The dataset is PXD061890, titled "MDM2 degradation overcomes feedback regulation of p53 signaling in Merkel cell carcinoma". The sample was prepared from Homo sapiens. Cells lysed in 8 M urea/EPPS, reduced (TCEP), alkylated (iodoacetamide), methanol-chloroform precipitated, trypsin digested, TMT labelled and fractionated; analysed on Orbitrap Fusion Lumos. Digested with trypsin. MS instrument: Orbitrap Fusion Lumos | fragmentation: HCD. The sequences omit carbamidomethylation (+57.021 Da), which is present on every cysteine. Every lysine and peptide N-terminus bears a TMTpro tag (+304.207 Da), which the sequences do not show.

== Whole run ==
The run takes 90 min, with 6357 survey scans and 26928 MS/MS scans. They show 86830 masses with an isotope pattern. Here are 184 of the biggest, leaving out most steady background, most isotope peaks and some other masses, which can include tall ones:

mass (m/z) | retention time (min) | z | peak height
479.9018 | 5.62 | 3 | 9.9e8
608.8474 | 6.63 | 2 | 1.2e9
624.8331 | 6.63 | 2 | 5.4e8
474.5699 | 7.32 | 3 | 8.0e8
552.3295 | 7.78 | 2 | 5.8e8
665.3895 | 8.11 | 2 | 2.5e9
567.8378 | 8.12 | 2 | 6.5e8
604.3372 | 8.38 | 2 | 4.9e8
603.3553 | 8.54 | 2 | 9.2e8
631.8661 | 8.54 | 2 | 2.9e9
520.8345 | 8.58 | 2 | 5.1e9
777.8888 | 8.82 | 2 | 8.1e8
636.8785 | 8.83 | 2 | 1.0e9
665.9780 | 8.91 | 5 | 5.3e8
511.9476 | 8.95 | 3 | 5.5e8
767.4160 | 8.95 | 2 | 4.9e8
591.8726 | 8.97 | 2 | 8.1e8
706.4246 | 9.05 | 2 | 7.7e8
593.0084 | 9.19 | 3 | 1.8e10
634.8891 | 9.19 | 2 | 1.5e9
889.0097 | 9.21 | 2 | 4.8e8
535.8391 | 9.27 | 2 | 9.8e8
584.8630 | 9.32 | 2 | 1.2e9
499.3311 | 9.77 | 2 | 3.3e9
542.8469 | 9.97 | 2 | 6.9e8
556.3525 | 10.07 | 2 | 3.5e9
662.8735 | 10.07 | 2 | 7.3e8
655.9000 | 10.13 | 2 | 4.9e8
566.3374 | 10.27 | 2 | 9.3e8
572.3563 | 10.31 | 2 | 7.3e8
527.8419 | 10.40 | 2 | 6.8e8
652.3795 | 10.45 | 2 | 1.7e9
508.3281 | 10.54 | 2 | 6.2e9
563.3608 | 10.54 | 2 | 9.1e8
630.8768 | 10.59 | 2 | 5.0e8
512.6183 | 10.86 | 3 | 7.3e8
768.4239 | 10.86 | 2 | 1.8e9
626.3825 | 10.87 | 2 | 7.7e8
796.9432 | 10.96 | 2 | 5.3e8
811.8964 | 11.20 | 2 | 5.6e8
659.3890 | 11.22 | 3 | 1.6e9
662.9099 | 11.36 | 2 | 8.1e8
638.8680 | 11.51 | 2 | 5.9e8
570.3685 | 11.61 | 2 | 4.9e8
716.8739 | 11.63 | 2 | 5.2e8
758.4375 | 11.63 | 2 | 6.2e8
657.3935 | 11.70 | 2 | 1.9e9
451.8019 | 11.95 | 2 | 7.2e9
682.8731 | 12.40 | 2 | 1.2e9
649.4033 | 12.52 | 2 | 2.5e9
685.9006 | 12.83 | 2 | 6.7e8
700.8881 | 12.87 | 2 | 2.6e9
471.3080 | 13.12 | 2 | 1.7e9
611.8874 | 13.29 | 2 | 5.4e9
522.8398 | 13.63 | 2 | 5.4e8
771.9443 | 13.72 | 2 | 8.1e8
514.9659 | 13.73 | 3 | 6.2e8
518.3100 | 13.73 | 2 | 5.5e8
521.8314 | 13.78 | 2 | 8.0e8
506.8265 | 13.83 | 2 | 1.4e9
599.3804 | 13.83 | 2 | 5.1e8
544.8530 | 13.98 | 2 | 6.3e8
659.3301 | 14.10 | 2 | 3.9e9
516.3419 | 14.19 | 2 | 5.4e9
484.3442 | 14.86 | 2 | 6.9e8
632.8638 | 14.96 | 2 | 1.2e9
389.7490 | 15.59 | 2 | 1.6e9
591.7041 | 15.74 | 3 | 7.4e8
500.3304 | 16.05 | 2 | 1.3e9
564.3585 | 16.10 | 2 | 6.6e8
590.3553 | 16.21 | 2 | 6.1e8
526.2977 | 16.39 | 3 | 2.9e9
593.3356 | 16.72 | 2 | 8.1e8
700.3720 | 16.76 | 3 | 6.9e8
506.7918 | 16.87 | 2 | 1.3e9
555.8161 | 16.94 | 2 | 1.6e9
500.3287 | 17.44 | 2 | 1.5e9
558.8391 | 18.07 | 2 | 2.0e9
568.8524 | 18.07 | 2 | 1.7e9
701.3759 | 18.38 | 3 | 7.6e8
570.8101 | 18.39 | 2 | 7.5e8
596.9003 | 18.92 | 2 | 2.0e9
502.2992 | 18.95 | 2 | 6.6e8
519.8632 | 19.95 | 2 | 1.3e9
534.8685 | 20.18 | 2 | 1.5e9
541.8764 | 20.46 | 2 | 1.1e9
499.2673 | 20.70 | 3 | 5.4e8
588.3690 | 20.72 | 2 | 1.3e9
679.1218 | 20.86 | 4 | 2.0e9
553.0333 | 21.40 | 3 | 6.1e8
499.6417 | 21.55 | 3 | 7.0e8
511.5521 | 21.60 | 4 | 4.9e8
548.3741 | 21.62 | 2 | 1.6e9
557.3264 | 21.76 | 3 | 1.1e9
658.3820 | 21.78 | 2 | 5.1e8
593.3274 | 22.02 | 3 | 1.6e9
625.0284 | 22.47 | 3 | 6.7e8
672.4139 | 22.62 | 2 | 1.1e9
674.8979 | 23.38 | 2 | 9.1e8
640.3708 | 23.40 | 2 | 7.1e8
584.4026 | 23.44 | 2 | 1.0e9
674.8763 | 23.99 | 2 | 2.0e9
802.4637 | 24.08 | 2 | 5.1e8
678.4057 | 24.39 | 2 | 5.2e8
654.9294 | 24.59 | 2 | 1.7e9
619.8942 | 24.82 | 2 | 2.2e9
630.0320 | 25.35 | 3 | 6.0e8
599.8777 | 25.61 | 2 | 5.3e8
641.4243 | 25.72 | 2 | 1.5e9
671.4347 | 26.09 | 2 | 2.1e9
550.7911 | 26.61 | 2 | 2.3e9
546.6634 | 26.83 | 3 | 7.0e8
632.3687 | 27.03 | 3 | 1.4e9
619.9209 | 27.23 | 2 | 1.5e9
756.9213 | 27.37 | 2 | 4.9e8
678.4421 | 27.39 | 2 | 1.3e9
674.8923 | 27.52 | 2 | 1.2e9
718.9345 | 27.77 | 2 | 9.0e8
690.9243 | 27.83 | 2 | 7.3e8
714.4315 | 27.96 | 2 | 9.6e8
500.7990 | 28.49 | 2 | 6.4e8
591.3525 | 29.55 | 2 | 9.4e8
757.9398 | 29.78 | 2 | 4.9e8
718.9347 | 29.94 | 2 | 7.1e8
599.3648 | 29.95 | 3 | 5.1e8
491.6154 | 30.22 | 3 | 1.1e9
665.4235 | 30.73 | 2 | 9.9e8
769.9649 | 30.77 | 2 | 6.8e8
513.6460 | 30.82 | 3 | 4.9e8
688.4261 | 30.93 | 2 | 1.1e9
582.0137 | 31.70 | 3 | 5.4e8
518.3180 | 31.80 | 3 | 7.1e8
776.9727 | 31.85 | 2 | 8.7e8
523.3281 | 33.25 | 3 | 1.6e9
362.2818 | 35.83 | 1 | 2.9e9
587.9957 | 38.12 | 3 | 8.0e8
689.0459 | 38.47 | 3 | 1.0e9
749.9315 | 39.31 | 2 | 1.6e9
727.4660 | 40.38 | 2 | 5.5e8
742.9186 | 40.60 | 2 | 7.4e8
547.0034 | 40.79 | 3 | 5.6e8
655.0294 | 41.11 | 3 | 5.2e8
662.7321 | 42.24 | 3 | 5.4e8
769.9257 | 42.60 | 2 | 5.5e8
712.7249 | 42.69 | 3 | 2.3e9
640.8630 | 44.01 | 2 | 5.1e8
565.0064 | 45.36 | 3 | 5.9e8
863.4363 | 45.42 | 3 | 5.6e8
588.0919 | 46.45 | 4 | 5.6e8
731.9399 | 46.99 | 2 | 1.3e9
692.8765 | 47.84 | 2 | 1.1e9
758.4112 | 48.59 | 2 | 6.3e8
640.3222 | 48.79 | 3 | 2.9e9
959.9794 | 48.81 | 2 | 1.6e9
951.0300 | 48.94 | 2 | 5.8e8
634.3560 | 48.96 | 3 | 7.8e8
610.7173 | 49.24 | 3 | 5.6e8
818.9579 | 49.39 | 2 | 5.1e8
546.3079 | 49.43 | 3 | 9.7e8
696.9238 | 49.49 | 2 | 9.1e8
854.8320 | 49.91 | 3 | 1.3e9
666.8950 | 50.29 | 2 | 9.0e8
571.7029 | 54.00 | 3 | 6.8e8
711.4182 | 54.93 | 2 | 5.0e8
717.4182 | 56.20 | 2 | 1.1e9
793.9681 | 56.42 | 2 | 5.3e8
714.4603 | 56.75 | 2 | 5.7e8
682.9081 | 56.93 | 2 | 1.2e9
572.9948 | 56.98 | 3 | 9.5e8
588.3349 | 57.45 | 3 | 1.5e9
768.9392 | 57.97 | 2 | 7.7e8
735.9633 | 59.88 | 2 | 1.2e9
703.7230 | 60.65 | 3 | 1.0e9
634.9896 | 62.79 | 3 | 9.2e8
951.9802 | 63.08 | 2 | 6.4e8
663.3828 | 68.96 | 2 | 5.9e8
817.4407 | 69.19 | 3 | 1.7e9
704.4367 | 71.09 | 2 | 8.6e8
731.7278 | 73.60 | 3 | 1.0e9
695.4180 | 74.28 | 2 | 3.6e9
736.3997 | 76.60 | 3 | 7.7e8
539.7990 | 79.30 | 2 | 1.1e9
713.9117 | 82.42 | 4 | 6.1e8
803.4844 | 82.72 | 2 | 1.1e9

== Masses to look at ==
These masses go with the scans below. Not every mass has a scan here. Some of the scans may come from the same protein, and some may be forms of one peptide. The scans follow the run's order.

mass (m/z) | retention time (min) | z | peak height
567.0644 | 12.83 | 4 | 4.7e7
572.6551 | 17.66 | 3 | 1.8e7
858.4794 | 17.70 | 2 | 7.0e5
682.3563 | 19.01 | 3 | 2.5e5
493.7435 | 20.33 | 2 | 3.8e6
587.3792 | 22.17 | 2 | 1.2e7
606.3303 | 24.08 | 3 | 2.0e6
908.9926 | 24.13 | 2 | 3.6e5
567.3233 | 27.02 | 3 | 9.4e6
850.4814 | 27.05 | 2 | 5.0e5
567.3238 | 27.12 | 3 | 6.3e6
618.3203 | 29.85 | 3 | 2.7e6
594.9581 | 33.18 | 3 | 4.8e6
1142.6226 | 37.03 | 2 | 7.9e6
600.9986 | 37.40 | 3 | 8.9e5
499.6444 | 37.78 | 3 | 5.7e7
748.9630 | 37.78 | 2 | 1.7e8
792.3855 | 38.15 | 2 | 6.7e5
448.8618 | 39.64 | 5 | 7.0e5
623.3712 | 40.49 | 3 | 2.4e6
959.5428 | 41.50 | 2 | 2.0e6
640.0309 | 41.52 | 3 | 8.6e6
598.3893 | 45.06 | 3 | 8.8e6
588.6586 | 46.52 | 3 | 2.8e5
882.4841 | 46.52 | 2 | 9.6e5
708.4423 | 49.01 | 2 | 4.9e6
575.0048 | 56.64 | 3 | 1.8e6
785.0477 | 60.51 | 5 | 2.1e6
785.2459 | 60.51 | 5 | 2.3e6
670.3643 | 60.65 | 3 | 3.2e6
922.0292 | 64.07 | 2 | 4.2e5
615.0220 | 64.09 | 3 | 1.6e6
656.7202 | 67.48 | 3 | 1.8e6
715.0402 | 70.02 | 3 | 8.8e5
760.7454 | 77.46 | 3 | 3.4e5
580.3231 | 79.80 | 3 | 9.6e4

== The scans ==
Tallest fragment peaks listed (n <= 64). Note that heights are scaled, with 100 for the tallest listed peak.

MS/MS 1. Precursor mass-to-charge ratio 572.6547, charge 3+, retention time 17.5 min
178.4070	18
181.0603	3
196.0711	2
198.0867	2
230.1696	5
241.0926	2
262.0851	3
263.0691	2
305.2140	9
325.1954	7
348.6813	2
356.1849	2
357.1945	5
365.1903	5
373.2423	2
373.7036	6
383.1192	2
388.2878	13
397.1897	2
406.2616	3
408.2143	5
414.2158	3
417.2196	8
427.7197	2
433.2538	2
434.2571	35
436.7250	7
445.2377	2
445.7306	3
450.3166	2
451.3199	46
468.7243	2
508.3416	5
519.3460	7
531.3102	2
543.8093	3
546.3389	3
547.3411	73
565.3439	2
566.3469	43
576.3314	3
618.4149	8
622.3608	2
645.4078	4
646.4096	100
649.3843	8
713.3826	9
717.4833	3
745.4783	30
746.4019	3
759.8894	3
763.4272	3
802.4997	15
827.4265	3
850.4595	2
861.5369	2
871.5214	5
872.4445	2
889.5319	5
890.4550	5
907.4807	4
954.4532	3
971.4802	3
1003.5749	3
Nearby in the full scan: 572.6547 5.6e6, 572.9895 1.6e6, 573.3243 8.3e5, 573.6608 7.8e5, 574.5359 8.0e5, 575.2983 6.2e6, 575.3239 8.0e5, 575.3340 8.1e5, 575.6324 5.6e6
Peak labels: y1 451.3199, y2 566.3469, y3 713.3826, y3(2+) 357.1945, y4 827.4265, y4(2+) 414.2158, y6 971.4802, b1 434.2571, b2 547.3411, b3 646.4096, b4 745.4783, b5 802.4997, b6 889.5319, b7 1003.5749, y3-CH4SO 649.3843, y3-CH4SO(2+) 325.1954, y3-NH3(2+) 348.6813, y4-CH4SO 763.4272, y5-CH4SO 850.4595, y6-CH4SO 907.4807, y6-NH3 954.4532, b6-H2O 871.5214, a1 406.2616, a2 519.3460, a3 618.4149, a4 717.4833, a6 861.5369, internal-NM[Oxidation] 262.0851, internal-M[Oxidation]D 263.0691, tag ion 305.2140
Sequences that fit: {"EIVVGSNM[Oxidation]DK": "99%"}

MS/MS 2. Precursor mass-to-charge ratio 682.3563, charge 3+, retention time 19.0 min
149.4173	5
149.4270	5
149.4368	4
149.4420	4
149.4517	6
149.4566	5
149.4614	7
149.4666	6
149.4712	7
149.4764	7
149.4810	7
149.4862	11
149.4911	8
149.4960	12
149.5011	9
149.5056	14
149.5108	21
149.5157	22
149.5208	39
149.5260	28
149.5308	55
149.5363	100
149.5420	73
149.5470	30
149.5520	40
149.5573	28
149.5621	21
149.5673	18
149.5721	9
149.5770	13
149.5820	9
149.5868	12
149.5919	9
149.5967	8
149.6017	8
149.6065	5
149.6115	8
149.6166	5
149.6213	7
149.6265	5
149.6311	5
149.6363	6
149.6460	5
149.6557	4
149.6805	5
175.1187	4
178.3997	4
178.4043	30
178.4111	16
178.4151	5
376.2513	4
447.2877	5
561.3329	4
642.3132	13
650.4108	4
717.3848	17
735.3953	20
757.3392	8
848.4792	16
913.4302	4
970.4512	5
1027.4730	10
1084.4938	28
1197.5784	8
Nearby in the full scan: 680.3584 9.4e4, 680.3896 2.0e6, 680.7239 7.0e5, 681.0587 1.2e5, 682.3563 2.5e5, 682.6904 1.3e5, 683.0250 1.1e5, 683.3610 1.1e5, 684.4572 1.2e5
Peak labels: y1 175.1187, y5 642.3132, y6 757.3392, y8 913.4302, y9 970.4512, y10 1027.4730, y11 1084.4938, y12 1197.5784, b1 376.2513, b2 447.2877, b3 561.3329, b5 735.3953, b6 848.4792, b5-H2O 717.3848
Sequences that fit: {"AANSSLLGGGGVDGCIHR": "99%"}

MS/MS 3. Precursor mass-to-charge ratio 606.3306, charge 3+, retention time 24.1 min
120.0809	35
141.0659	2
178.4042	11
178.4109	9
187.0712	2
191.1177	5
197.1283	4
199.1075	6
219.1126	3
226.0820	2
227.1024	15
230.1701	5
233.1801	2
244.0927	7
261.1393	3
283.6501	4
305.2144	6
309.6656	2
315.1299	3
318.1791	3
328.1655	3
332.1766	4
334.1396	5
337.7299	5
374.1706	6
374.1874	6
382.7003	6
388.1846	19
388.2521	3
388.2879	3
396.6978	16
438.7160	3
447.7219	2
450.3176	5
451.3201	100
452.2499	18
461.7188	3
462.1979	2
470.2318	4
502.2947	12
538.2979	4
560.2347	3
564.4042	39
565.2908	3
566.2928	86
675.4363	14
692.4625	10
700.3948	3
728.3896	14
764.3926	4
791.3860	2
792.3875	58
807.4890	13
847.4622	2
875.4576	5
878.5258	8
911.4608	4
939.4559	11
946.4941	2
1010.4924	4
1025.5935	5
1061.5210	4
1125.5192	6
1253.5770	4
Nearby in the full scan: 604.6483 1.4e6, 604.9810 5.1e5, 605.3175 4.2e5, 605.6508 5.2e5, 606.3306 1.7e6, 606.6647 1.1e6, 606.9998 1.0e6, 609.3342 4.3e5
Peak labels: y1 451.3201, y2 564.4042, y3 692.4625, y4 807.4890, y5 878.5258, y6 1025.5935, b1 452.2499, b2 566.2928, b4 792.3875, b5 939.4559, b6 1010.4924, b7 1125.5192, b8 1253.5770, y3-NH3 675.4363, b2-CH4SO 502.2947, b4-CH4SO 728.3896, b5-CH4SO 875.4576, b6-CH4SO 946.4941, b7-CH4SO 1061.5210, a2 538.2979, a4 764.3926, a5 911.4608, internal-AD 187.0712, internal-FA-CO 191.1177, internal-PE-CO 199.1075, internal-FA 219.1126, internal-PE 227.1024, internal-DQ 244.0927, internal-ADQ 315.1299, internal-FAD 334.1396, internal-PEF 374.1706, internal-FADQ 462.1979, internal-PEFAD 560.2347, imm. F 120.0809, tag ion 305.2144
Sequences that fit: {"M[Oxidation]NPEFADQIK": "99%"}

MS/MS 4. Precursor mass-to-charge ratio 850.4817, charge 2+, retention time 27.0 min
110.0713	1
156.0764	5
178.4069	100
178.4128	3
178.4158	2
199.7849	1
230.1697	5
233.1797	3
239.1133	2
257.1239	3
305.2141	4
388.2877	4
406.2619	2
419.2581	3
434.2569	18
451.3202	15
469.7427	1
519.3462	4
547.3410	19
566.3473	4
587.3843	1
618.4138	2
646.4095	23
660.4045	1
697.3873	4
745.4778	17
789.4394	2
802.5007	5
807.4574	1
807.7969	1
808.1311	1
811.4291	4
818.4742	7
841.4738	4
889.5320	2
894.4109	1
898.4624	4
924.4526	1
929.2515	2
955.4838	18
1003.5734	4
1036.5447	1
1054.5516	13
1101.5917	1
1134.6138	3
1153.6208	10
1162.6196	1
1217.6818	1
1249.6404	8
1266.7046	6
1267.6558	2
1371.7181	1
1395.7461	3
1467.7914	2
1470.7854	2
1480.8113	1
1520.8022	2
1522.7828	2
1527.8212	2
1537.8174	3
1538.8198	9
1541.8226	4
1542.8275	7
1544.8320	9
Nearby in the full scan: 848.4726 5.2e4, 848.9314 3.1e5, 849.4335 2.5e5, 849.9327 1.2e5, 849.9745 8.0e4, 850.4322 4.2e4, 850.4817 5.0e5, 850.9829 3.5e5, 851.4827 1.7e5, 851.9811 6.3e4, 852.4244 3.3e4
Against scan 1, this peptide measures about 15.99 Da lighter. Recurring here: that scan's b2, b3, b4, b5, b6, b7, y1 and y2. Shifted by that mass: scan 1's y3 to 697.3873, y4 to 811.4291, y6 to 955.4838.
Peak labels: y1 451.3202, y2 566.3473, y3 697.3873, y4 811.4291, y5 898.4624, y6 955.4838, y7 1054.5516, y8 1153.6208, y9 1266.7046, b1 434.2569, b2 547.3410, b3 646.4095, b4 745.4778, b5 802.5007, b6 889.5320, b7 1003.5734, b8 1134.6138, b9 1249.6404, y7-H2O 1036.5447, a1 406.2619, a2 519.3462, a3 618.4138, precursor-H2O(2+) 841.4738, tag ion 305.2141
Sequences that fit: {"EIVVGSNMDK": "99%"}

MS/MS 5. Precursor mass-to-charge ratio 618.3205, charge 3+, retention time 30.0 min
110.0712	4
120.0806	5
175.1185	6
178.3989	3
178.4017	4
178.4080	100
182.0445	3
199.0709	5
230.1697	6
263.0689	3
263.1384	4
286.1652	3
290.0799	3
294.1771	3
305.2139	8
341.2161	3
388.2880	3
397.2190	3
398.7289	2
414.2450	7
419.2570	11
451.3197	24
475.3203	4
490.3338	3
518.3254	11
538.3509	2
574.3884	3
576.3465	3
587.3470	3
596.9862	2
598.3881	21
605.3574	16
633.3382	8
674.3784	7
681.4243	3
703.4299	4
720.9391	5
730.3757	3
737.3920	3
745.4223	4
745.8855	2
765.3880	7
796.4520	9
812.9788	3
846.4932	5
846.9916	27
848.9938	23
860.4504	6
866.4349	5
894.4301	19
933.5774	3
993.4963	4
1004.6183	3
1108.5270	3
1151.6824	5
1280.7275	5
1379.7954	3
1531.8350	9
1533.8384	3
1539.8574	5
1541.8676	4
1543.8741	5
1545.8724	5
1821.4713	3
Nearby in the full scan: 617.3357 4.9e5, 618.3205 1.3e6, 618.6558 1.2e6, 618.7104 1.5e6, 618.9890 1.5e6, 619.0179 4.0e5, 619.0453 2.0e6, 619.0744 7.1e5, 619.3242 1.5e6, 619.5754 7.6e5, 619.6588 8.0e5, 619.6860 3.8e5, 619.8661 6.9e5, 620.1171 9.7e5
Peak labels: y1 451.3197, y2 598.3881, y3 745.4223, y4 860.4504, b1 419.2570, b2 518.3254, b3 605.3574, b4 765.3880, b5 894.4301, b6 993.4963, b7 1108.5270, y3-CH4SO 681.4243, y4-CH4SO 796.4520, b3-H2O 587.3470, a2 490.3338, a4 737.3920, a5 866.4349, precursor-CH4SO(3+) 596.9862, imm. F 120.0806, tag ion 305.2139
Sequences that fit: {"NVSCEVDM[Oxidation]FK": "99%"}
Likely interfering peptide: GIVEFASKPAAR, charge 3, m/z 618.71; its peaks: y1 175.1185, y4 414.2450, b2 475.3203, b3 574.3884, b4 703.4299, y6 933.5774, y7 1004.6183, y8 1151.6824, y9 1280.7275, y10 1379.7954

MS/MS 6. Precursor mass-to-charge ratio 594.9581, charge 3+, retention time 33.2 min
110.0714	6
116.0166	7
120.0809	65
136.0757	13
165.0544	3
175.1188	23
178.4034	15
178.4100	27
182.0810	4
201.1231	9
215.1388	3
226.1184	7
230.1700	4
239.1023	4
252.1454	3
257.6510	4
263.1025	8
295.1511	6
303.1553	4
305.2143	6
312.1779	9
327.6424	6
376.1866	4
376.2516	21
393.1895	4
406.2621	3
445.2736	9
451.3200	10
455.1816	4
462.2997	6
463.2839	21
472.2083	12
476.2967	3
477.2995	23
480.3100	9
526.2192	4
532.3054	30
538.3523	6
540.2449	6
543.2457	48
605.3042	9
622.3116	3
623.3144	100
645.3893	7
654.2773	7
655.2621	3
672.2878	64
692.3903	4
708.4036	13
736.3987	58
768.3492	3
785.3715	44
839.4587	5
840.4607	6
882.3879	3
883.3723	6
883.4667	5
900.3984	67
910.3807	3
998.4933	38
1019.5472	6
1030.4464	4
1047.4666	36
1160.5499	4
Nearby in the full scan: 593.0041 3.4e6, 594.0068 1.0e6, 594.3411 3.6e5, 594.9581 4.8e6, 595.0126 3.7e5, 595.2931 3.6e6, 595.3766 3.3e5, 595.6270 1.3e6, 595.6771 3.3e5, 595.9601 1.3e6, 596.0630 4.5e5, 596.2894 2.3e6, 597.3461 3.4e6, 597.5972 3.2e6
Peak labels: y1 175.1188, y2 312.1779, y3 472.2083, y4 543.2457, y5 672.2878, y6 785.3715, y6(2+) 393.1895, y7 900.3984, y8 1047.4666, y9 1160.5499, b1 376.2516, b2 463.2839, b3 623.3144, b4 736.3987, b5 883.4667, b6 998.4933, y2-NH3 295.1511, y3-NH3 455.1816, y4-NH3 526.2192, y5-H2O 654.2773, y5-NH3 655.2621, y5-H2O(2+) 327.6424, y6-NH3 768.3492, y7-H2O 882.3879, y7-NH3 883.3723, y8-NH3 1030.4464, b2-H2O 445.2736, b3-H2O 605.3042, a4 708.4036, internal-FD 263.1025, internal-LFD 376.1866, imm. H 110.0714, imm. F 120.0809, tag ion 305.2143
Sequences that fit: {"ASCLFDIEACHR": "99%"}

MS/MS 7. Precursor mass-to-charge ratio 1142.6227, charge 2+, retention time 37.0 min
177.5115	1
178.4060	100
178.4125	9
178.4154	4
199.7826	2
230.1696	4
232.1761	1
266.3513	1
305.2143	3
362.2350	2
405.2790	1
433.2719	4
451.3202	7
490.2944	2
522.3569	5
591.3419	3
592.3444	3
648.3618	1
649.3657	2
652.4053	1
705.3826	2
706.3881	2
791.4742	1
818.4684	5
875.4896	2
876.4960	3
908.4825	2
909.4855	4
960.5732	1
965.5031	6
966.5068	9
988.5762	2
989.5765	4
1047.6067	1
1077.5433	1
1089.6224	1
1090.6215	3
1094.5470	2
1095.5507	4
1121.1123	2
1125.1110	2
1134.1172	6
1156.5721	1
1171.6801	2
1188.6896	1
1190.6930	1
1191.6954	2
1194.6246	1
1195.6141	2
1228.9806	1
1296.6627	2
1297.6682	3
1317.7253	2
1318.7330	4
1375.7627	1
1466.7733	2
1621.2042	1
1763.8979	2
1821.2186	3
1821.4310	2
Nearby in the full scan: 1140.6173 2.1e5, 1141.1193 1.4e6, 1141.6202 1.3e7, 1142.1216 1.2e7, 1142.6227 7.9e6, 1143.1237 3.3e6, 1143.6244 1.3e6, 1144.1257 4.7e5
Peak labels: nothing assigned
Sequences that fit: no confident match
Part of the spectrum fits: GAGTGGLGLTVEGPCEAK, charge 2, m/z 1141.62; its peaks: b2 433.2719, y1 451.3202, b3 490.2944, y2 522.3569, b4 591.3419, b5 648.3618, b6 705.3826, b7 818.4684, b8 875.4896, y5 908.4825, y6 965.5031, b9 988.5762, b10 1089.6224, y7 1094.5470, b11 1188.6896, b12 1317.7253

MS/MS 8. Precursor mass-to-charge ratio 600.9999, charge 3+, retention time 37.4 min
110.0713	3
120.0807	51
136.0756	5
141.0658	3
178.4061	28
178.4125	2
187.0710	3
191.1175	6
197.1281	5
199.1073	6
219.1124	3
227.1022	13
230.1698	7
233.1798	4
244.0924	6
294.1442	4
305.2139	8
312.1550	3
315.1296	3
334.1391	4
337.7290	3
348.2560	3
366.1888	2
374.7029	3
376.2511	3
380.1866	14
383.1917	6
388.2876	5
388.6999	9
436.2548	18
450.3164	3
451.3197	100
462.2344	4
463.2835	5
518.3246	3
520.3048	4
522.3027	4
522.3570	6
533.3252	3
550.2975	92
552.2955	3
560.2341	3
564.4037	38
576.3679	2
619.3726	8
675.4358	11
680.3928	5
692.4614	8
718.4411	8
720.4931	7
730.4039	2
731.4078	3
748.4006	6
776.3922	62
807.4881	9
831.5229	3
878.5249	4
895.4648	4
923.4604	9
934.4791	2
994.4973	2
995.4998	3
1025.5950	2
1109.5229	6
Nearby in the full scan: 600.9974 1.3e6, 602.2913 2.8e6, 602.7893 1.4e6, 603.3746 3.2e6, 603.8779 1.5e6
Against scan 3, the neutral mass is about 15.99 Da lighter. The peaks in common include scan 3's y1, y2, y3, y4, y5 and y6. Moved by the same mass: scan 3's b1 to 436.2548, b2 to 550.2975, b4 to 776.3922, b5 to 923.4604, b6 to 994.4973.
Peak labels: y1 451.3197, y2 564.4037, y3 692.4614, y4 807.4881, y5 878.5249, y6 1025.5950, b1 436.2548, b2 550.2975, b4 776.3922, b5 923.4604, b6 994.4973, b7 1109.5229, y3-NH3 675.4358, a2 522.3027, a4 748.4006, a5 895.4648, internal-AD 187.0710, internal-FA-CO 191.1175, internal-PE-CO 199.1073, internal-FA 219.1124, internal-PE 227.1022, internal-DQ 244.0924, internal-ADQ 315.1296, internal-FAD 334.1391, internal-PEFAD 560.2341, imm. F 120.0807, tag ion 305.2139, b6 iso1 995.4998
Sequences that fit: {"MNPEFADQIK": "99%"}

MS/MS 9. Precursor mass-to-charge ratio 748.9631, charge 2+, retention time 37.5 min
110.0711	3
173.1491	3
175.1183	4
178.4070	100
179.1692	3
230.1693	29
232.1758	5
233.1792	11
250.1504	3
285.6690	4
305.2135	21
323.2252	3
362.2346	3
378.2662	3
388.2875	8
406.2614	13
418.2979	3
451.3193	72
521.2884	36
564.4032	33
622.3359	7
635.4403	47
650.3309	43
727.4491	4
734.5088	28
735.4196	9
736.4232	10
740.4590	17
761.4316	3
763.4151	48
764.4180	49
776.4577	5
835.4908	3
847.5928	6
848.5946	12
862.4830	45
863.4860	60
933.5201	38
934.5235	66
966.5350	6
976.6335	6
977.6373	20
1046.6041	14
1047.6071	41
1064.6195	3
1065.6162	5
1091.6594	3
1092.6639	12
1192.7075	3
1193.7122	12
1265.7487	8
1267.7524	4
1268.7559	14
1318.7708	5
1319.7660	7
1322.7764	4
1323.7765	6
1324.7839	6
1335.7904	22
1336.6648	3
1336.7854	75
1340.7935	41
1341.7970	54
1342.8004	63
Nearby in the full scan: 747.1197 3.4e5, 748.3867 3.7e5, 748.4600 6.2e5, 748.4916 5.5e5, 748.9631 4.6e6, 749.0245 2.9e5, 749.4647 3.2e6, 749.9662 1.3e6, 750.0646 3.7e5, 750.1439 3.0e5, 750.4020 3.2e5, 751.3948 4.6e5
Peak labels: y1 451.3193, y2 564.4032, y3 635.4403, y4 734.5088, y5 847.5928, y6 976.6335, y7 1091.6594, b1 406.2614, b2 521.2884, b3 650.3309, b4 763.4151, b5 862.4830, b6 933.5201, b7 1046.6041, a1 378.2662, a3 622.3359, a4 735.4196, tag ion 305.2135
Sequences that fit: {"TDEIVALK": "99%"}

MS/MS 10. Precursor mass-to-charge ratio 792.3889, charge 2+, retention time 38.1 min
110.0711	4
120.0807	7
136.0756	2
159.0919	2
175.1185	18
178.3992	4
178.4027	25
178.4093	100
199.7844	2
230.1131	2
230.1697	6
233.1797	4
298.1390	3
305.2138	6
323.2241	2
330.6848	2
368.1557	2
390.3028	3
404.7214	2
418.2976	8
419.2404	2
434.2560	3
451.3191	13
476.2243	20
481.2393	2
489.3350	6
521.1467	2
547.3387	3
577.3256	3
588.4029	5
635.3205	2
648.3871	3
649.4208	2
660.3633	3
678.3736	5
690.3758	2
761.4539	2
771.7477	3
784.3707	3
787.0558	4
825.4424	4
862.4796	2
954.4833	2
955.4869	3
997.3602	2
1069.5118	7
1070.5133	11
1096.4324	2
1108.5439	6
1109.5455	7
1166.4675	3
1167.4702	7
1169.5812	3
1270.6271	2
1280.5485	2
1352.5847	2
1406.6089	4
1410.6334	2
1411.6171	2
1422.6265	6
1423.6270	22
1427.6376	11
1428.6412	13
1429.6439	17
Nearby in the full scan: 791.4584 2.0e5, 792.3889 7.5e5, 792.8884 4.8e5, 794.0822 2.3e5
Peak labels: y1 175.1185, y3 476.2243, y9 1166.4675, b1 418.2976, b2 489.3350, b3 588.4029, b5 862.4796, b7 1108.5439, a1 390.3028, imm. W 159.0919, tag ion 305.2138, b7 iso1 1109.5455
Sequences that fit: {"LAVCNMDWDR": "95%"}

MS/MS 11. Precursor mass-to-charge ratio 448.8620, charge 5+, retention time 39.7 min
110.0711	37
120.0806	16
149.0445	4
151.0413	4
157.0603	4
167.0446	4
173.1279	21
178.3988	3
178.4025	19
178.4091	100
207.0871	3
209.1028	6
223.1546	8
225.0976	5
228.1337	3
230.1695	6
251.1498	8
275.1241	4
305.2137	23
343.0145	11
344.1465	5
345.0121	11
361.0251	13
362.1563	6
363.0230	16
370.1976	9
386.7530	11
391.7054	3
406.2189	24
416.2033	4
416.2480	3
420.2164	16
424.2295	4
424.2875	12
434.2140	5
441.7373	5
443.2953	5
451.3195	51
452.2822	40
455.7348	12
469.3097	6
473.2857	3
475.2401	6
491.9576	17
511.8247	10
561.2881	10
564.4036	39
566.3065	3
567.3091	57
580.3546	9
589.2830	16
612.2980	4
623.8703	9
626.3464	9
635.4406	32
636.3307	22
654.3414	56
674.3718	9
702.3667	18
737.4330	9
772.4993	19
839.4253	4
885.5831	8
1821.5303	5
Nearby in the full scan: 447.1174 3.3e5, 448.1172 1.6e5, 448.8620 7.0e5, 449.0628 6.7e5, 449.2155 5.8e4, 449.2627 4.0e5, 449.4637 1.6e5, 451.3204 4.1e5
Peak labels: y1 451.3195, y2 564.4036, y3 635.4406, y4 772.4993, y4(2+) 386.7530, y5 885.5831, y5(2+) 443.2953, y6(2+) 511.8247, y7(2+) 580.3546, y8(2+) 623.8703, y8(3+) 416.2480, y11(2+) 737.4330, y11(3+) 491.9576, b1 452.2822, b2 567.3091, b3 654.3414, b3-H2O 636.3307, a1 424.2875, a3 626.3464, internal-SH-H2O 207.0871, internal-HA 209.1028, internal-HI-CO 223.1546, internal-SH 225.0976, internal-IGG 228.1337, internal-HI 251.1498, internal-HH 275.1241, internal-SHH-H2O 344.1465, internal-SHH 362.1563, internal-LSHH 475.2401, imm. H 110.0711, imm. F 120.0806, tag ion 305.2137
Sequences that fit: {"FDSIGGLSHHIHALK": "99%"}

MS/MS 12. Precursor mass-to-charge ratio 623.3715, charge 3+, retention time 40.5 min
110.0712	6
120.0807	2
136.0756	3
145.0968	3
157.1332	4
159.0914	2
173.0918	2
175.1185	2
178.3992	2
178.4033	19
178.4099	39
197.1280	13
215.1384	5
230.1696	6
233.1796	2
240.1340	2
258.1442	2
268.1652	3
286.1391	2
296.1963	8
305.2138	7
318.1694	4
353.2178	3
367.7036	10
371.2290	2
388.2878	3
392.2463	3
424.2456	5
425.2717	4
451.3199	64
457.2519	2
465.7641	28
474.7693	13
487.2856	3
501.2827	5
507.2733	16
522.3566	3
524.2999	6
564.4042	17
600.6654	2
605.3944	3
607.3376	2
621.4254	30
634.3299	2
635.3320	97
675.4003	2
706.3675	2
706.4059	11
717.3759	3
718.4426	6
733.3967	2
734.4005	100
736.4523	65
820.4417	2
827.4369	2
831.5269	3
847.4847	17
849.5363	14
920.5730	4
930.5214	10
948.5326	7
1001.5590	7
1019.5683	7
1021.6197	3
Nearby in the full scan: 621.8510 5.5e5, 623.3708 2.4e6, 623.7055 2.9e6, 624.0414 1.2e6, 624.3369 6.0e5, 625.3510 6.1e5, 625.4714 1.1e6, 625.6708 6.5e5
Peak labels: y1 451.3199, y2 564.4042, y3 621.4254, y4 736.4523, y5 849.5363, y5(2+) 425.2717, y6 920.5730, y7 1021.6197, b1 392.2463, b2 507.2733, b3 635.3320, b4 734.4005, b5 847.4847, b6 948.5326, b7 1019.5683, y4-H2O 718.4426, b4-NH3 717.3759, b6-H2O 930.5214, b7-H2O 1001.5590, a3 607.3376, a4 706.4059, internal-TA-CO 145.0968, internal-TA 173.0918, internal-IT-H2O 197.1280, internal-IT 215.1384, internal-IN[Deamidated]G 286.1391, tag ion 305.2138
Sequences that fit: {"SDQVITAIN[Deamidated]GIK": "99%"}

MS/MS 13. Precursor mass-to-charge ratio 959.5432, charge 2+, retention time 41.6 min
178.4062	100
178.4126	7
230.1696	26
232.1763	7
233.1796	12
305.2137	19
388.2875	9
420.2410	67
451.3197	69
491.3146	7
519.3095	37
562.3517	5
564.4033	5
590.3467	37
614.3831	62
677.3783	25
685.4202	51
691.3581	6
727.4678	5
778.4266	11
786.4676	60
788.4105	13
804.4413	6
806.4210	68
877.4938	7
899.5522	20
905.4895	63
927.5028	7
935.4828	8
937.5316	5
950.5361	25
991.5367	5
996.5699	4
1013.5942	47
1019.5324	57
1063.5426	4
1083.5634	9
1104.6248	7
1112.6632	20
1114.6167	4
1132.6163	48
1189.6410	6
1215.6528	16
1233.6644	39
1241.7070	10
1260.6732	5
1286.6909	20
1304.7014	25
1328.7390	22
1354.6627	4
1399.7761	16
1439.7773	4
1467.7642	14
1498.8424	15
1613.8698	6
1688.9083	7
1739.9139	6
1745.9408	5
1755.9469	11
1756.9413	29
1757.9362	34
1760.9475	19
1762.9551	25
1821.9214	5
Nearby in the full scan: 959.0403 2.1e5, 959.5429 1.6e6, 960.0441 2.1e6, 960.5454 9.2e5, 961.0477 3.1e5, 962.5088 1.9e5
Peak labels: y1 451.3197, y2 614.3831, y3 685.4202, y4 786.4676, y5 899.5522, y6 1013.5942, y7 1112.6632, y8 1241.7070, y9 1328.7390, y10 1399.7761, y11 1498.8424, b1 420.2410, b2 519.3095, b3 590.3467, b4 677.3783, b5 806.4210, b6 905.4895, b7 1019.5324, b8 1132.6163, b9 1233.6644, b10 1304.7014, b11 1467.7642, y6-NH3 996.5699, b5-H2O 788.4105, b9-H2O 1215.6528, b10-H2O 1286.6909, a2 491.3146, a3 562.3517, a5 778.4266, a6 877.4938, a7 991.5367, a8 1104.6248, a11 1439.7773, precursor-H2O(2+) 950.5361, tag ion 305.2137
Sequences that fit: {"DVASEVNLTAYK": "99%"}

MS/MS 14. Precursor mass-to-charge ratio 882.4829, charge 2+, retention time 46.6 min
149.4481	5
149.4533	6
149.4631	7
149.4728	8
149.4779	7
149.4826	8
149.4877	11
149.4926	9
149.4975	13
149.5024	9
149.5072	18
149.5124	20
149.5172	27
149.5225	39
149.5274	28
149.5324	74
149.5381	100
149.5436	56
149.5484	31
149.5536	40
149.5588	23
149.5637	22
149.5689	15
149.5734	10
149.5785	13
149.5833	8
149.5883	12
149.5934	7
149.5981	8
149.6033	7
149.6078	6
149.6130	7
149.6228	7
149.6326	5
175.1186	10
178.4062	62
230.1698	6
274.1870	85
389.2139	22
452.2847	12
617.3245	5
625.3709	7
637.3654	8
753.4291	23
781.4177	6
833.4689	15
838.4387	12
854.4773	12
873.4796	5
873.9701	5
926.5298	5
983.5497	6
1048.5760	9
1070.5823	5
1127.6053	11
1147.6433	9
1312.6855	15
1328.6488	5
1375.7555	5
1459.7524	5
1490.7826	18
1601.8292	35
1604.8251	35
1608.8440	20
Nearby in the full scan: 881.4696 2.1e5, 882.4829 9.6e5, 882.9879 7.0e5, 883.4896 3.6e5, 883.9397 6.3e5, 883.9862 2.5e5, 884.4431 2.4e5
Peak labels: y1 175.1186, y2 274.1870, y3 389.2139, y5 617.3245, y8 926.5298, y9 983.5497, y10 1070.5823, y11 1127.6053, y13 1312.6855, b1 452.2847, b3 637.3654, b5 781.4177, b6 838.4387, b8 1048.5760, b9 1147.6433, b11 1375.7555, b12 1490.7826, precursor-H2O(2+) 873.4796, precursor-NH3(2+) 873.9701
Sequences that fit: {"FGQGSGPIVLDDVR": "99%"}

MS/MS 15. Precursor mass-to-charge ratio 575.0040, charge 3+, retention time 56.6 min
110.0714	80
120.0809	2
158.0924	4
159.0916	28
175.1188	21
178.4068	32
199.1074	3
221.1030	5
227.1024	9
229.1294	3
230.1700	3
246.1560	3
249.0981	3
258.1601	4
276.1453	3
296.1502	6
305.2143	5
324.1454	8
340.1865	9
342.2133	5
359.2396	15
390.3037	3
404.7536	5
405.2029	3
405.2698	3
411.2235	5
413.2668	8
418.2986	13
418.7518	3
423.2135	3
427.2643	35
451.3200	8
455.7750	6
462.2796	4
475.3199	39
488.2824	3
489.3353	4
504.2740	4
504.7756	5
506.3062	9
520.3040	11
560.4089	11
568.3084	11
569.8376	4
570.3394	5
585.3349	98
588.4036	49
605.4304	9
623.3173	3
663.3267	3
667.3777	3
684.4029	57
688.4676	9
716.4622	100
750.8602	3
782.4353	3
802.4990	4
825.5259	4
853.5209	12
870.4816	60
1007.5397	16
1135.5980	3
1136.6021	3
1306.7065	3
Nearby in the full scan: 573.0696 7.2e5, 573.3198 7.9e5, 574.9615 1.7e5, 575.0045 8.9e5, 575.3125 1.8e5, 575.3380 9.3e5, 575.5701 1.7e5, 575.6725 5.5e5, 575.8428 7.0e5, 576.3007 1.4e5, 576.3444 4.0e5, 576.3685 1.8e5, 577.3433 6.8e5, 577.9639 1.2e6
Peak labels: y1 175.1188, y2 246.1560, y3 359.2396, y4 488.2824, y5 585.3349, y6 684.4029, y7 870.4816, y8 1007.5397, y8(2+) 504.2740, y9 1135.5980, y9(2+) 568.3084, b1 418.2986, b2 475.3199, b3 588.4036, b4 716.4622, b5 853.5209, b5(2+) 427.2643, b6(2+) 520.3040, b7(2+) 569.8376, y1-NH3 158.0924, y2-NH3 229.1294, y3-NH3 342.2133, y6-NH3 667.3777, b5-NH3(2+) 418.7518, a1 390.3037, a3 560.4089, a4 688.4676, a5 825.5259, internal-PE-CO 199.1074, internal-PE 227.1024, internal-HW-CO 296.1502, internal-HW 324.1454, internal-PEL 340.1865, internal-PELA 411.2235, internal-HWV 423.2135, imm. H 110.0714, imm. W 159.0916, tag ion 305.2143, b7(2+) iso1 570.3394, y9 iso1 1136.6021
Sequences that fit: {"LGLQHWVPELAR": "99%"}

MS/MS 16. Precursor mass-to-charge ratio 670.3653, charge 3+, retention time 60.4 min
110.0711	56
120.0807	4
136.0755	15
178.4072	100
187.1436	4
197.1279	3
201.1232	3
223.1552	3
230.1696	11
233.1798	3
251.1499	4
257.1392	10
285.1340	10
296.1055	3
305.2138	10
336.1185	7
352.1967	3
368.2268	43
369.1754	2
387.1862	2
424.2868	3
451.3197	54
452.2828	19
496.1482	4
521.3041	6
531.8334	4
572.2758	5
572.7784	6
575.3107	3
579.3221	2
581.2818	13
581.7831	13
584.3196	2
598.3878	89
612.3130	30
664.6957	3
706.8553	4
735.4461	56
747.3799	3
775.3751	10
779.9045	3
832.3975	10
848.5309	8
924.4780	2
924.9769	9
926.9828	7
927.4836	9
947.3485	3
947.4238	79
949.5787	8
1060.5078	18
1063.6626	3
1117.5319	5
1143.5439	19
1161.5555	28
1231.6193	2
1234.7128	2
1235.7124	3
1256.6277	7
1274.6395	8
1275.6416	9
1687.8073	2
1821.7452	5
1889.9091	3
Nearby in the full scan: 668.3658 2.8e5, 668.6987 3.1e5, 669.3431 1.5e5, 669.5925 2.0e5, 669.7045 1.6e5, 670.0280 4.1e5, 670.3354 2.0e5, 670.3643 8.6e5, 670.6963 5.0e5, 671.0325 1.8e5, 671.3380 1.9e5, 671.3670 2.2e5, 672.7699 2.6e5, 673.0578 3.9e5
Peak labels: y1 451.3197, y2 598.3878, y3 735.4461, y3(2+) 368.2268, y4 848.5309, y5 949.5787, y6(2+) 531.8334, y8 1234.7128, b1 452.2828, b2 612.3130, b3 775.3751, b4 832.3975, b5 947.4238, b6 1060.5078, b7 1161.5555, b8 1274.6395, b7-H2O 1143.5439, b8-H2O 1256.6277, a1 424.2868, a2 584.3196, a3 747.3799, precursor-NH3(3+) 664.6957, internal-IH-CO 223.1552, internal-IH 251.1499, internal-HF-CO 257.1392, internal-HF 285.1340, internal-YGD 336.1185, internal-TIH 352.1967, internal-GDIT 387.1862, internal-CYGD 496.1482, imm. H 110.0711, imm. F 120.0807, imm. Y 136.0755, tag ion 305.2138, y8 iso1 1235.7124, b8 iso1 1275.6416
Sequences that fit: {"FCYGDITIHFK": "99%"}

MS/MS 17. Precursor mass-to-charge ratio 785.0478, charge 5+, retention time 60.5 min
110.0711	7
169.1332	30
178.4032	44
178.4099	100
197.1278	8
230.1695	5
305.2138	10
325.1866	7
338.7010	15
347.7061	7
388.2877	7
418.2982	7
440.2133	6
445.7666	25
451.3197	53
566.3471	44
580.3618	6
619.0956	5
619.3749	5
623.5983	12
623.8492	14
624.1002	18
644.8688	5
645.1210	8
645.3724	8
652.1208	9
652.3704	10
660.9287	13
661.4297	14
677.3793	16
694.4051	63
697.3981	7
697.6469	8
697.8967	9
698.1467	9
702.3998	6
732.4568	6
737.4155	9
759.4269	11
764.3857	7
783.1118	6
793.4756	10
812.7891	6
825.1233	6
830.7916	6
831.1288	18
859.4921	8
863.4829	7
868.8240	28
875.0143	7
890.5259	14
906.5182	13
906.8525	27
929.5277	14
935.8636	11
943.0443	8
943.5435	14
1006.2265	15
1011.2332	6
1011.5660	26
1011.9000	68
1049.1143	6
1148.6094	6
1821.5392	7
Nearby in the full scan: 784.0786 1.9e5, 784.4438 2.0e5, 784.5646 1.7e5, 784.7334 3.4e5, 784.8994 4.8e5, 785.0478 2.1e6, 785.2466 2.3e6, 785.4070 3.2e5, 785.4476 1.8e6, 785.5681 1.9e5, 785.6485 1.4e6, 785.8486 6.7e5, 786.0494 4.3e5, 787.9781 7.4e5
Peak labels: y1 451.3197, y2 566.3471, y3 694.4051, y3(2+) 347.7061, y4 793.4756, y5 890.5259, y5(2+) 445.7666, y22(3+) 1011.9000, b1 418.2982, b3 619.3749, b4 732.4568, b7(2+) 660.9287, b12(2+) 943.0443, b18(3+) 830.7916, b23(3+) 1011.2332, y3-NH3 677.3793, y3-H2O(2+) 338.7010, internal-PVQ 325.1866, internal-DPVQ 440.2133, imm. H 110.0711, tag ion 305.2138, b7(2+) iso1 661.4297, b18(3+) iso1 831.1288, b12(2+) iso1 943.5435
Sequences that fit: {"LSNLVGKPSENHPLHNSGLLSLDPVQDK": "90%"}

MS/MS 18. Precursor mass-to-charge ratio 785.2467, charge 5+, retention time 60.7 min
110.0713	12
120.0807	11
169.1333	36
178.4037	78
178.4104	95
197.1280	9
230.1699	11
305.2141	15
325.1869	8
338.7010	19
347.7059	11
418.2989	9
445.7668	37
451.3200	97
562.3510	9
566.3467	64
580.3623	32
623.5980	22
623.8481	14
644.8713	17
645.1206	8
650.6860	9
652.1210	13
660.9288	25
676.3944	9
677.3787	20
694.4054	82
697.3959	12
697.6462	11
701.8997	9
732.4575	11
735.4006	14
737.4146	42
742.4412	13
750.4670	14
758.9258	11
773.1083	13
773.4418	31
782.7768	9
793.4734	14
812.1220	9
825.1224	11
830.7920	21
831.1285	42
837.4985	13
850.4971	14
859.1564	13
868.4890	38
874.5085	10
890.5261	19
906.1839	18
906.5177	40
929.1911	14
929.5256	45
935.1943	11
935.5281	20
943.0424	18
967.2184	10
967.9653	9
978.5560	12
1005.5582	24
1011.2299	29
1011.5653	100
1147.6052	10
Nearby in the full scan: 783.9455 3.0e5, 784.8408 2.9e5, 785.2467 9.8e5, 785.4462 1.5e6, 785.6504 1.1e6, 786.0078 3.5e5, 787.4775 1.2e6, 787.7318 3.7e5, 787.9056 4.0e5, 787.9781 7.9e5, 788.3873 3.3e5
Peak labels: y1 451.3200, y2 566.3467, y3 694.4054, y3(2+) 347.7059, y4 793.4734, y5 890.5261, y5(2+) 445.7668, y6 1005.5582, b1 418.2989, b4 732.4575, b7(2+) 660.9288, b11(2+) 874.5085, b12(2+) 943.0424, b16(3+) 782.7768, b18(3+) 830.7920, b19(3+) 868.4890, b20(3+) 906.1839, b21(3+) 935.1943, b23(3+) 1011.2299, y3-H2O 676.3944, y3-NH3 677.3787, y3-H2O(2+) 338.7010, internal-PVQ 325.1869, imm. H 110.0713, tag ion 305.2141, b18(3+) iso1 831.1285, b20(3+) iso1 906.5177, b21(3+) iso1 935.5281, b23(3+) iso1 1011.5653
Sequences that fit: {"LSNLVGKPSENHPLHNSGLLSLDPVQDK at M+1": "95%"}

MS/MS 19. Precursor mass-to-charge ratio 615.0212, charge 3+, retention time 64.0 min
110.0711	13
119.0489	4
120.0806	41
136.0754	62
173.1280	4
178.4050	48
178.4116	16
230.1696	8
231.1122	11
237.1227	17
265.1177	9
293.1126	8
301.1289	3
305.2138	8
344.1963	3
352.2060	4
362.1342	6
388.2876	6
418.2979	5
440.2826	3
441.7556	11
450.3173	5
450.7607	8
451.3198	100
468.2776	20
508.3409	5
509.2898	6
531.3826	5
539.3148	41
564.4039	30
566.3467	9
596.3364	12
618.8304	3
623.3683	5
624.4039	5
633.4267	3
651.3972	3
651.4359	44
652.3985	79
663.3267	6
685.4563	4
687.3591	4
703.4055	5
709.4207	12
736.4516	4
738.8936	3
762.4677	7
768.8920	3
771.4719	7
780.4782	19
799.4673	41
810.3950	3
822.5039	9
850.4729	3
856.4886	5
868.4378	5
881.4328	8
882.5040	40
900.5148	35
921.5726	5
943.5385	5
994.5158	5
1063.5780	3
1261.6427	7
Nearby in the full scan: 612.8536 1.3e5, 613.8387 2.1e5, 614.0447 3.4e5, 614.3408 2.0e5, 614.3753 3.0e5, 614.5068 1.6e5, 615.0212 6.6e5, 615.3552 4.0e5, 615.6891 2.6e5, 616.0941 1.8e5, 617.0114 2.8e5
Peak labels: y1 451.3198, y2 564.4039, y3 651.4359, y4 780.4782, y5 943.5385, y7(2+) 596.3364, b1 468.2776, b2 539.3148, b3 652.3985, b4 799.4673, b5 900.5148, b6 1063.5780, y3-H2O 633.4267, y4-H2O 762.4677, b5-H2O 882.5040, b8-H2O 1261.6427, a1 440.2826, a3 624.4039, a4 771.4719, internal-TY-CO 237.1227, internal-TY 265.1177, internal-YE 293.1126, imm. F 120.0806, imm. Y 136.0754, tag ion 305.2138
Sequences that fit: {"YALFTYESLK": "99%"}

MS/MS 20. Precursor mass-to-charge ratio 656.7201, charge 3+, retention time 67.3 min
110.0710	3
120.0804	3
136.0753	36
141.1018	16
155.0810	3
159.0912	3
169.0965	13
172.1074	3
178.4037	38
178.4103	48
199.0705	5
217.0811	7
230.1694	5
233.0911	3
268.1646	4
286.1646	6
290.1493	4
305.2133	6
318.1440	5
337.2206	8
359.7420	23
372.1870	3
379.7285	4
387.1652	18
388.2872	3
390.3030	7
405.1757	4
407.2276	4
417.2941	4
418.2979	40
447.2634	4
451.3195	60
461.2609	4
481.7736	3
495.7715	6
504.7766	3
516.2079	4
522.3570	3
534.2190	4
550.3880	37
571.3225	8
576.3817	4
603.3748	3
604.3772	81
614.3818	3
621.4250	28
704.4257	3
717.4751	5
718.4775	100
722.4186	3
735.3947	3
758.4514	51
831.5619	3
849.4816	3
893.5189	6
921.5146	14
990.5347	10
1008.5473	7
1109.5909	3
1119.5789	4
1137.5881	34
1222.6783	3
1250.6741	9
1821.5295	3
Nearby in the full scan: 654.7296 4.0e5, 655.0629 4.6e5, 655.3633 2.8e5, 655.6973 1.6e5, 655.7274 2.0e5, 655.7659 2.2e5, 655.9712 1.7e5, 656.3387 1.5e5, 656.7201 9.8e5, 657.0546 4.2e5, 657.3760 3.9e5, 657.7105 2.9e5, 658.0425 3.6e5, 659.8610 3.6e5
Peak labels: y1 451.3195, y2 550.3880, y3 621.4250, y4 718.4775, y4(2+) 359.7420, y5 831.5619, b1 418.2979, b2 604.3772, b4 758.4514, b5 921.5146, b6 1008.5473, b7 1137.5881, b8 1250.6741, b6-H2O 990.5347, b7-H2O 1119.5789, a1 390.3030, a2 576.3817, a5 893.5189, a7 1109.5909, a8 1222.6783, internal-PA-CO 141.1018, internal-PG 155.0810, internal-PA 169.0965, internal-SE-H2O 199.0705, internal-SE 217.0811, internal-PAV 268.1646, internal-PGY 318.1440, internal-PGYS 405.1757, internal-PGYSE 534.2190, imm. Y 136.0753, imm. W 159.0912, tag ion 305.2133
Sequences that fit: {"IWPGYSELPAVK": "99%"}

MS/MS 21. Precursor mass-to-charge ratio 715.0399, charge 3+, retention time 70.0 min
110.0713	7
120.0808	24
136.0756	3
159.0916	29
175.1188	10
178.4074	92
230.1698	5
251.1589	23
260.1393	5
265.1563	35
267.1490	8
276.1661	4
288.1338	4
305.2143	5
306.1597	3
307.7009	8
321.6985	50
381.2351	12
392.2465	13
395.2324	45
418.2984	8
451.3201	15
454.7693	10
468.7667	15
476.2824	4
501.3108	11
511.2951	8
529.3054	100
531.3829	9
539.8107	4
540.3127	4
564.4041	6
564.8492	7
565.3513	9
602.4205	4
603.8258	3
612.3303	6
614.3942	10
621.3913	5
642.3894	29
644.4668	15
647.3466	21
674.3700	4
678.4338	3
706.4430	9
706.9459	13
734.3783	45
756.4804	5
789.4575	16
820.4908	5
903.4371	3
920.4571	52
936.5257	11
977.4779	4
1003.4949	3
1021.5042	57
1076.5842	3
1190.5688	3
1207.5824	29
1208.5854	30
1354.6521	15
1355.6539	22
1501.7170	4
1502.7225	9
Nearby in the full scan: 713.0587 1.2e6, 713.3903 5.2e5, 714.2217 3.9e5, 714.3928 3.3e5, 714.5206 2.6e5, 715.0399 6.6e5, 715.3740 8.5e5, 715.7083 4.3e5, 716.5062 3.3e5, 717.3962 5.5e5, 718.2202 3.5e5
Peak labels: y1 175.1188, y2 276.1661, y4 476.2824, y6 647.3466, y7 734.3783, y8 920.4571, y9 1021.5042, y10 1207.5824, y11 1354.6521, y12 1501.7170, b1 392.2465, b2 529.3054, b2(2+) 265.1563, b3 642.3894, b3(2+) 321.6985, b4 789.4575, b4(2+) 395.2324, b5 936.5257, b5(2+) 468.7667, b7(2+) 612.3303, y8-NH3 903.4371, y9-H2O 1003.4949, y10-NH3 1190.5688, b2-H2O 511.2951, a2 501.3108, a3 614.3942, internal-WT-CO 260.1393, internal-WT 288.1338, imm. H 110.0713, imm. F 120.0808, imm. W 159.0916, tag ion 305.2143, y10 iso1 1208.5854, y11 iso1 1355.6539
Sequences that fit: {"SHIFFWTWSGNSLTR": "99%"}

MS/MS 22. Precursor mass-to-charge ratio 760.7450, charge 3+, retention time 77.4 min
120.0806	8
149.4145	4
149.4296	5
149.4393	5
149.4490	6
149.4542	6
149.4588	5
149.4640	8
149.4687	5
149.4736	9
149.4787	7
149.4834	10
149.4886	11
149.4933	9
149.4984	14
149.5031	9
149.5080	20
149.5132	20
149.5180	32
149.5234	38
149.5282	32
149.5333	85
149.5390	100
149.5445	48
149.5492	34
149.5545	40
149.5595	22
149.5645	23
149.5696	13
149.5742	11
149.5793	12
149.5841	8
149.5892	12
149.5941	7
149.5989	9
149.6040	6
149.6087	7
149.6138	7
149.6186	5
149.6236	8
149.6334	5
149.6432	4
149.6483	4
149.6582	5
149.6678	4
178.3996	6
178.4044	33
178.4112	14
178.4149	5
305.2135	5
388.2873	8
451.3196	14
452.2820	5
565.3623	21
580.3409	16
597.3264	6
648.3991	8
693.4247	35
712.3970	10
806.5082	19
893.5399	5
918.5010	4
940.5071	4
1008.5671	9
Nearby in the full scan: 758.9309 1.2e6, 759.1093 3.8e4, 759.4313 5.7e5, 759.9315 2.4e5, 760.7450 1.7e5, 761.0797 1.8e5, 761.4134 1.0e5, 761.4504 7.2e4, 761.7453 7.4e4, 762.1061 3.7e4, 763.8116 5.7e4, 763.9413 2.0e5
Peak labels: y1 451.3196, y2 565.3623, y3 712.3970, y5 940.5071, b1 452.2820, b3 580.3409, b4 693.4247, b5 806.5082, b6 893.5399, b7 1008.5671, y3-CH4SO 648.3991, imm. F 120.0806, tag ion 305.2135
Sequences that fit: {"FGALLSDQGFDLM[Oxidation]NK": "99%"}

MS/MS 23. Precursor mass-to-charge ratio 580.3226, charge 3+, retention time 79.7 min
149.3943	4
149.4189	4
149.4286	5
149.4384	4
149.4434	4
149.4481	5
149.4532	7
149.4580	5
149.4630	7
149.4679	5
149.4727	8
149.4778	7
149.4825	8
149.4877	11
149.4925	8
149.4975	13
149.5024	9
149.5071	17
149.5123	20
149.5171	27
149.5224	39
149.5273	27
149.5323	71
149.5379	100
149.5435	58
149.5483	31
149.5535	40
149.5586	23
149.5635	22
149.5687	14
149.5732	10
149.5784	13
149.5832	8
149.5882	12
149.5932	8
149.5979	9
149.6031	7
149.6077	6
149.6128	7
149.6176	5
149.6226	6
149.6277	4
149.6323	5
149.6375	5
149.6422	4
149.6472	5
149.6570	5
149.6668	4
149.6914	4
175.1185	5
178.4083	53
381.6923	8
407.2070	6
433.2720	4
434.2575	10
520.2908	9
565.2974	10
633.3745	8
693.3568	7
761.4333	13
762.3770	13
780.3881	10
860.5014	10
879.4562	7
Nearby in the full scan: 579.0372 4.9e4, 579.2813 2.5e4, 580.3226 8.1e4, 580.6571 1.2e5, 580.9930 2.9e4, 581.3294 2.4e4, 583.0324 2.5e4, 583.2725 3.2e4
Peak labels: y1 175.1185, y3 407.2070, y4 520.2908, y5 633.3745, y6 761.4333, y7 860.5014, b1 434.2575, b2 565.2974, b3 693.3568, b4 780.3881, b5 879.4562, b4-H2O 762.3770
Sequences that fit: {"EMQSVVQLIMTR": "90%"}

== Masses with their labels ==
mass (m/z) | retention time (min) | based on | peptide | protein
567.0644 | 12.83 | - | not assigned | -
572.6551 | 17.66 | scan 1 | EIVVGSNM[Oxidation]DK | CDK11B (or a close relative)
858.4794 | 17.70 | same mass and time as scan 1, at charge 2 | EIVVGSNM[Oxidation]DK | CDK11B (or a close relative)
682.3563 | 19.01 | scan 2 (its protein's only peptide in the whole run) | AANSSLLGGGGVDGCIHR | MACROD1 (rests on one peptide)
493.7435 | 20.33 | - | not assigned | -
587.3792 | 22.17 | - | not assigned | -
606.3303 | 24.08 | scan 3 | M[Oxidation]NPEFADQIK | ERC2
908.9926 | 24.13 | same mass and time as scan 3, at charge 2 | M[Oxidation]NPEFADQIK | ERC2
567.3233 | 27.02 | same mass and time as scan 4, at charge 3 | EIVVGSNMDK | CDK11B (or a close relative)
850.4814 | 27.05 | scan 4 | EIVVGSNMDK | CDK11B (or a close relative)
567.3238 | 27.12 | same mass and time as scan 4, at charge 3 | EIVVGSNMDK | CDK11B (or a close relative)
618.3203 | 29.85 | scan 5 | NVSCEVDM[Oxidation]FK | PNPT1
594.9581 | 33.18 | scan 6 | ASCLFDIEACHR | PDZD8
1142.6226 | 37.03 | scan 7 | not assigned | -
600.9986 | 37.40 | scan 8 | MNPEFADQIK | ERC2
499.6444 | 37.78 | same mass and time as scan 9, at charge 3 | TDEIVALK | CDK11B (or a close relative)
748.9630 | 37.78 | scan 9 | TDEIVALK | CDK11B (or a close relative)
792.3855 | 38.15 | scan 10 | LAVCNMDWDR | ESF1
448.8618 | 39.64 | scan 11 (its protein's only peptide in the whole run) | FDSIGGLSHHIHALK | ATAD2B (rests on one peptide)
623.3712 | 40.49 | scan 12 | SDQVITAIN[Deamidated]GIK | PNPT1
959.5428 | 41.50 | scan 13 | DVASEVNLTAYK | ESF1
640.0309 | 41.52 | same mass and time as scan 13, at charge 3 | DVASEVNLTAYK | ESF1
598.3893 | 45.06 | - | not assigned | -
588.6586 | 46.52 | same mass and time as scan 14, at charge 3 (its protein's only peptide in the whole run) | FGQGSGPIVLDDVR | DMBT1 (rests on one peptide)
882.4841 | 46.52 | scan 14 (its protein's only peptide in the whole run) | FGQGSGPIVLDDVR | DMBT1 (rests on one peptide)
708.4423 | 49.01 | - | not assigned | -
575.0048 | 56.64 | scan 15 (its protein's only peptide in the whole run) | LGLQHWVPELAR | MFGE8 (rests on one peptide)
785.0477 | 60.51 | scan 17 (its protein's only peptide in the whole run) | LSNLVGKPSENHPLHNSGLLSLDPVQDK | MED27 (rests on one peptide)
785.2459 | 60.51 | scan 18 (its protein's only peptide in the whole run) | LSNLVGKPSENHPLHNSGLLSLDPVQDK at M+1 | MED27 (rests on one peptide)
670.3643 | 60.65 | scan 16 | FCYGDITIHFK | PDZD8
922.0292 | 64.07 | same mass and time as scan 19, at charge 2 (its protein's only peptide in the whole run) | YALFTYESLK | MYO10 (rests on one peptide)
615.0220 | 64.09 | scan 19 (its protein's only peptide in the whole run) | YALFTYESLK | MYO10 (rests on one peptide)
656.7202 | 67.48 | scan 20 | IWPGYSELPAVK | CDK11B
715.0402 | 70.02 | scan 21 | SHIFFWTWSGNSLTR | EML4
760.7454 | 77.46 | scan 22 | FGALLSDQGFDLM[Oxidation]NK | CDK11B (or a close relative)
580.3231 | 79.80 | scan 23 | EMQSVVQLIMTR | ESF1

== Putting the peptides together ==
- Scans 1, 4, 9, 20 and 22: 4 peptides of Cyclin-dependent kinase 11B (CDK11B, P21127). These scans cover residues 460-467, 502-511, 661-672 and 688-702 of its 795 residues. 3 of the peptides could also come from a close relative.
- Scans 5 and 12: 2 peptides of Polyribonucleotide nucleotidyltransferase 1, mitochondrial (PNPT1, Q8TCS8). These scans cover residues 369-378 and 408-419 of its 783 residues.
- Scans 6 and 16: 2 peptides of PDZ domain-containing protein 8 (PDZD8, Q8NEN9). These scans cover residues 698-709 and 784-794 of its 1154 residues.
- Scans 10, 13 and 23: 3 peptides of ESF1 homolog (ESF1, Q9H501). These scans cover residues 209-220, 350-359 and 482-493 of its 851 residues.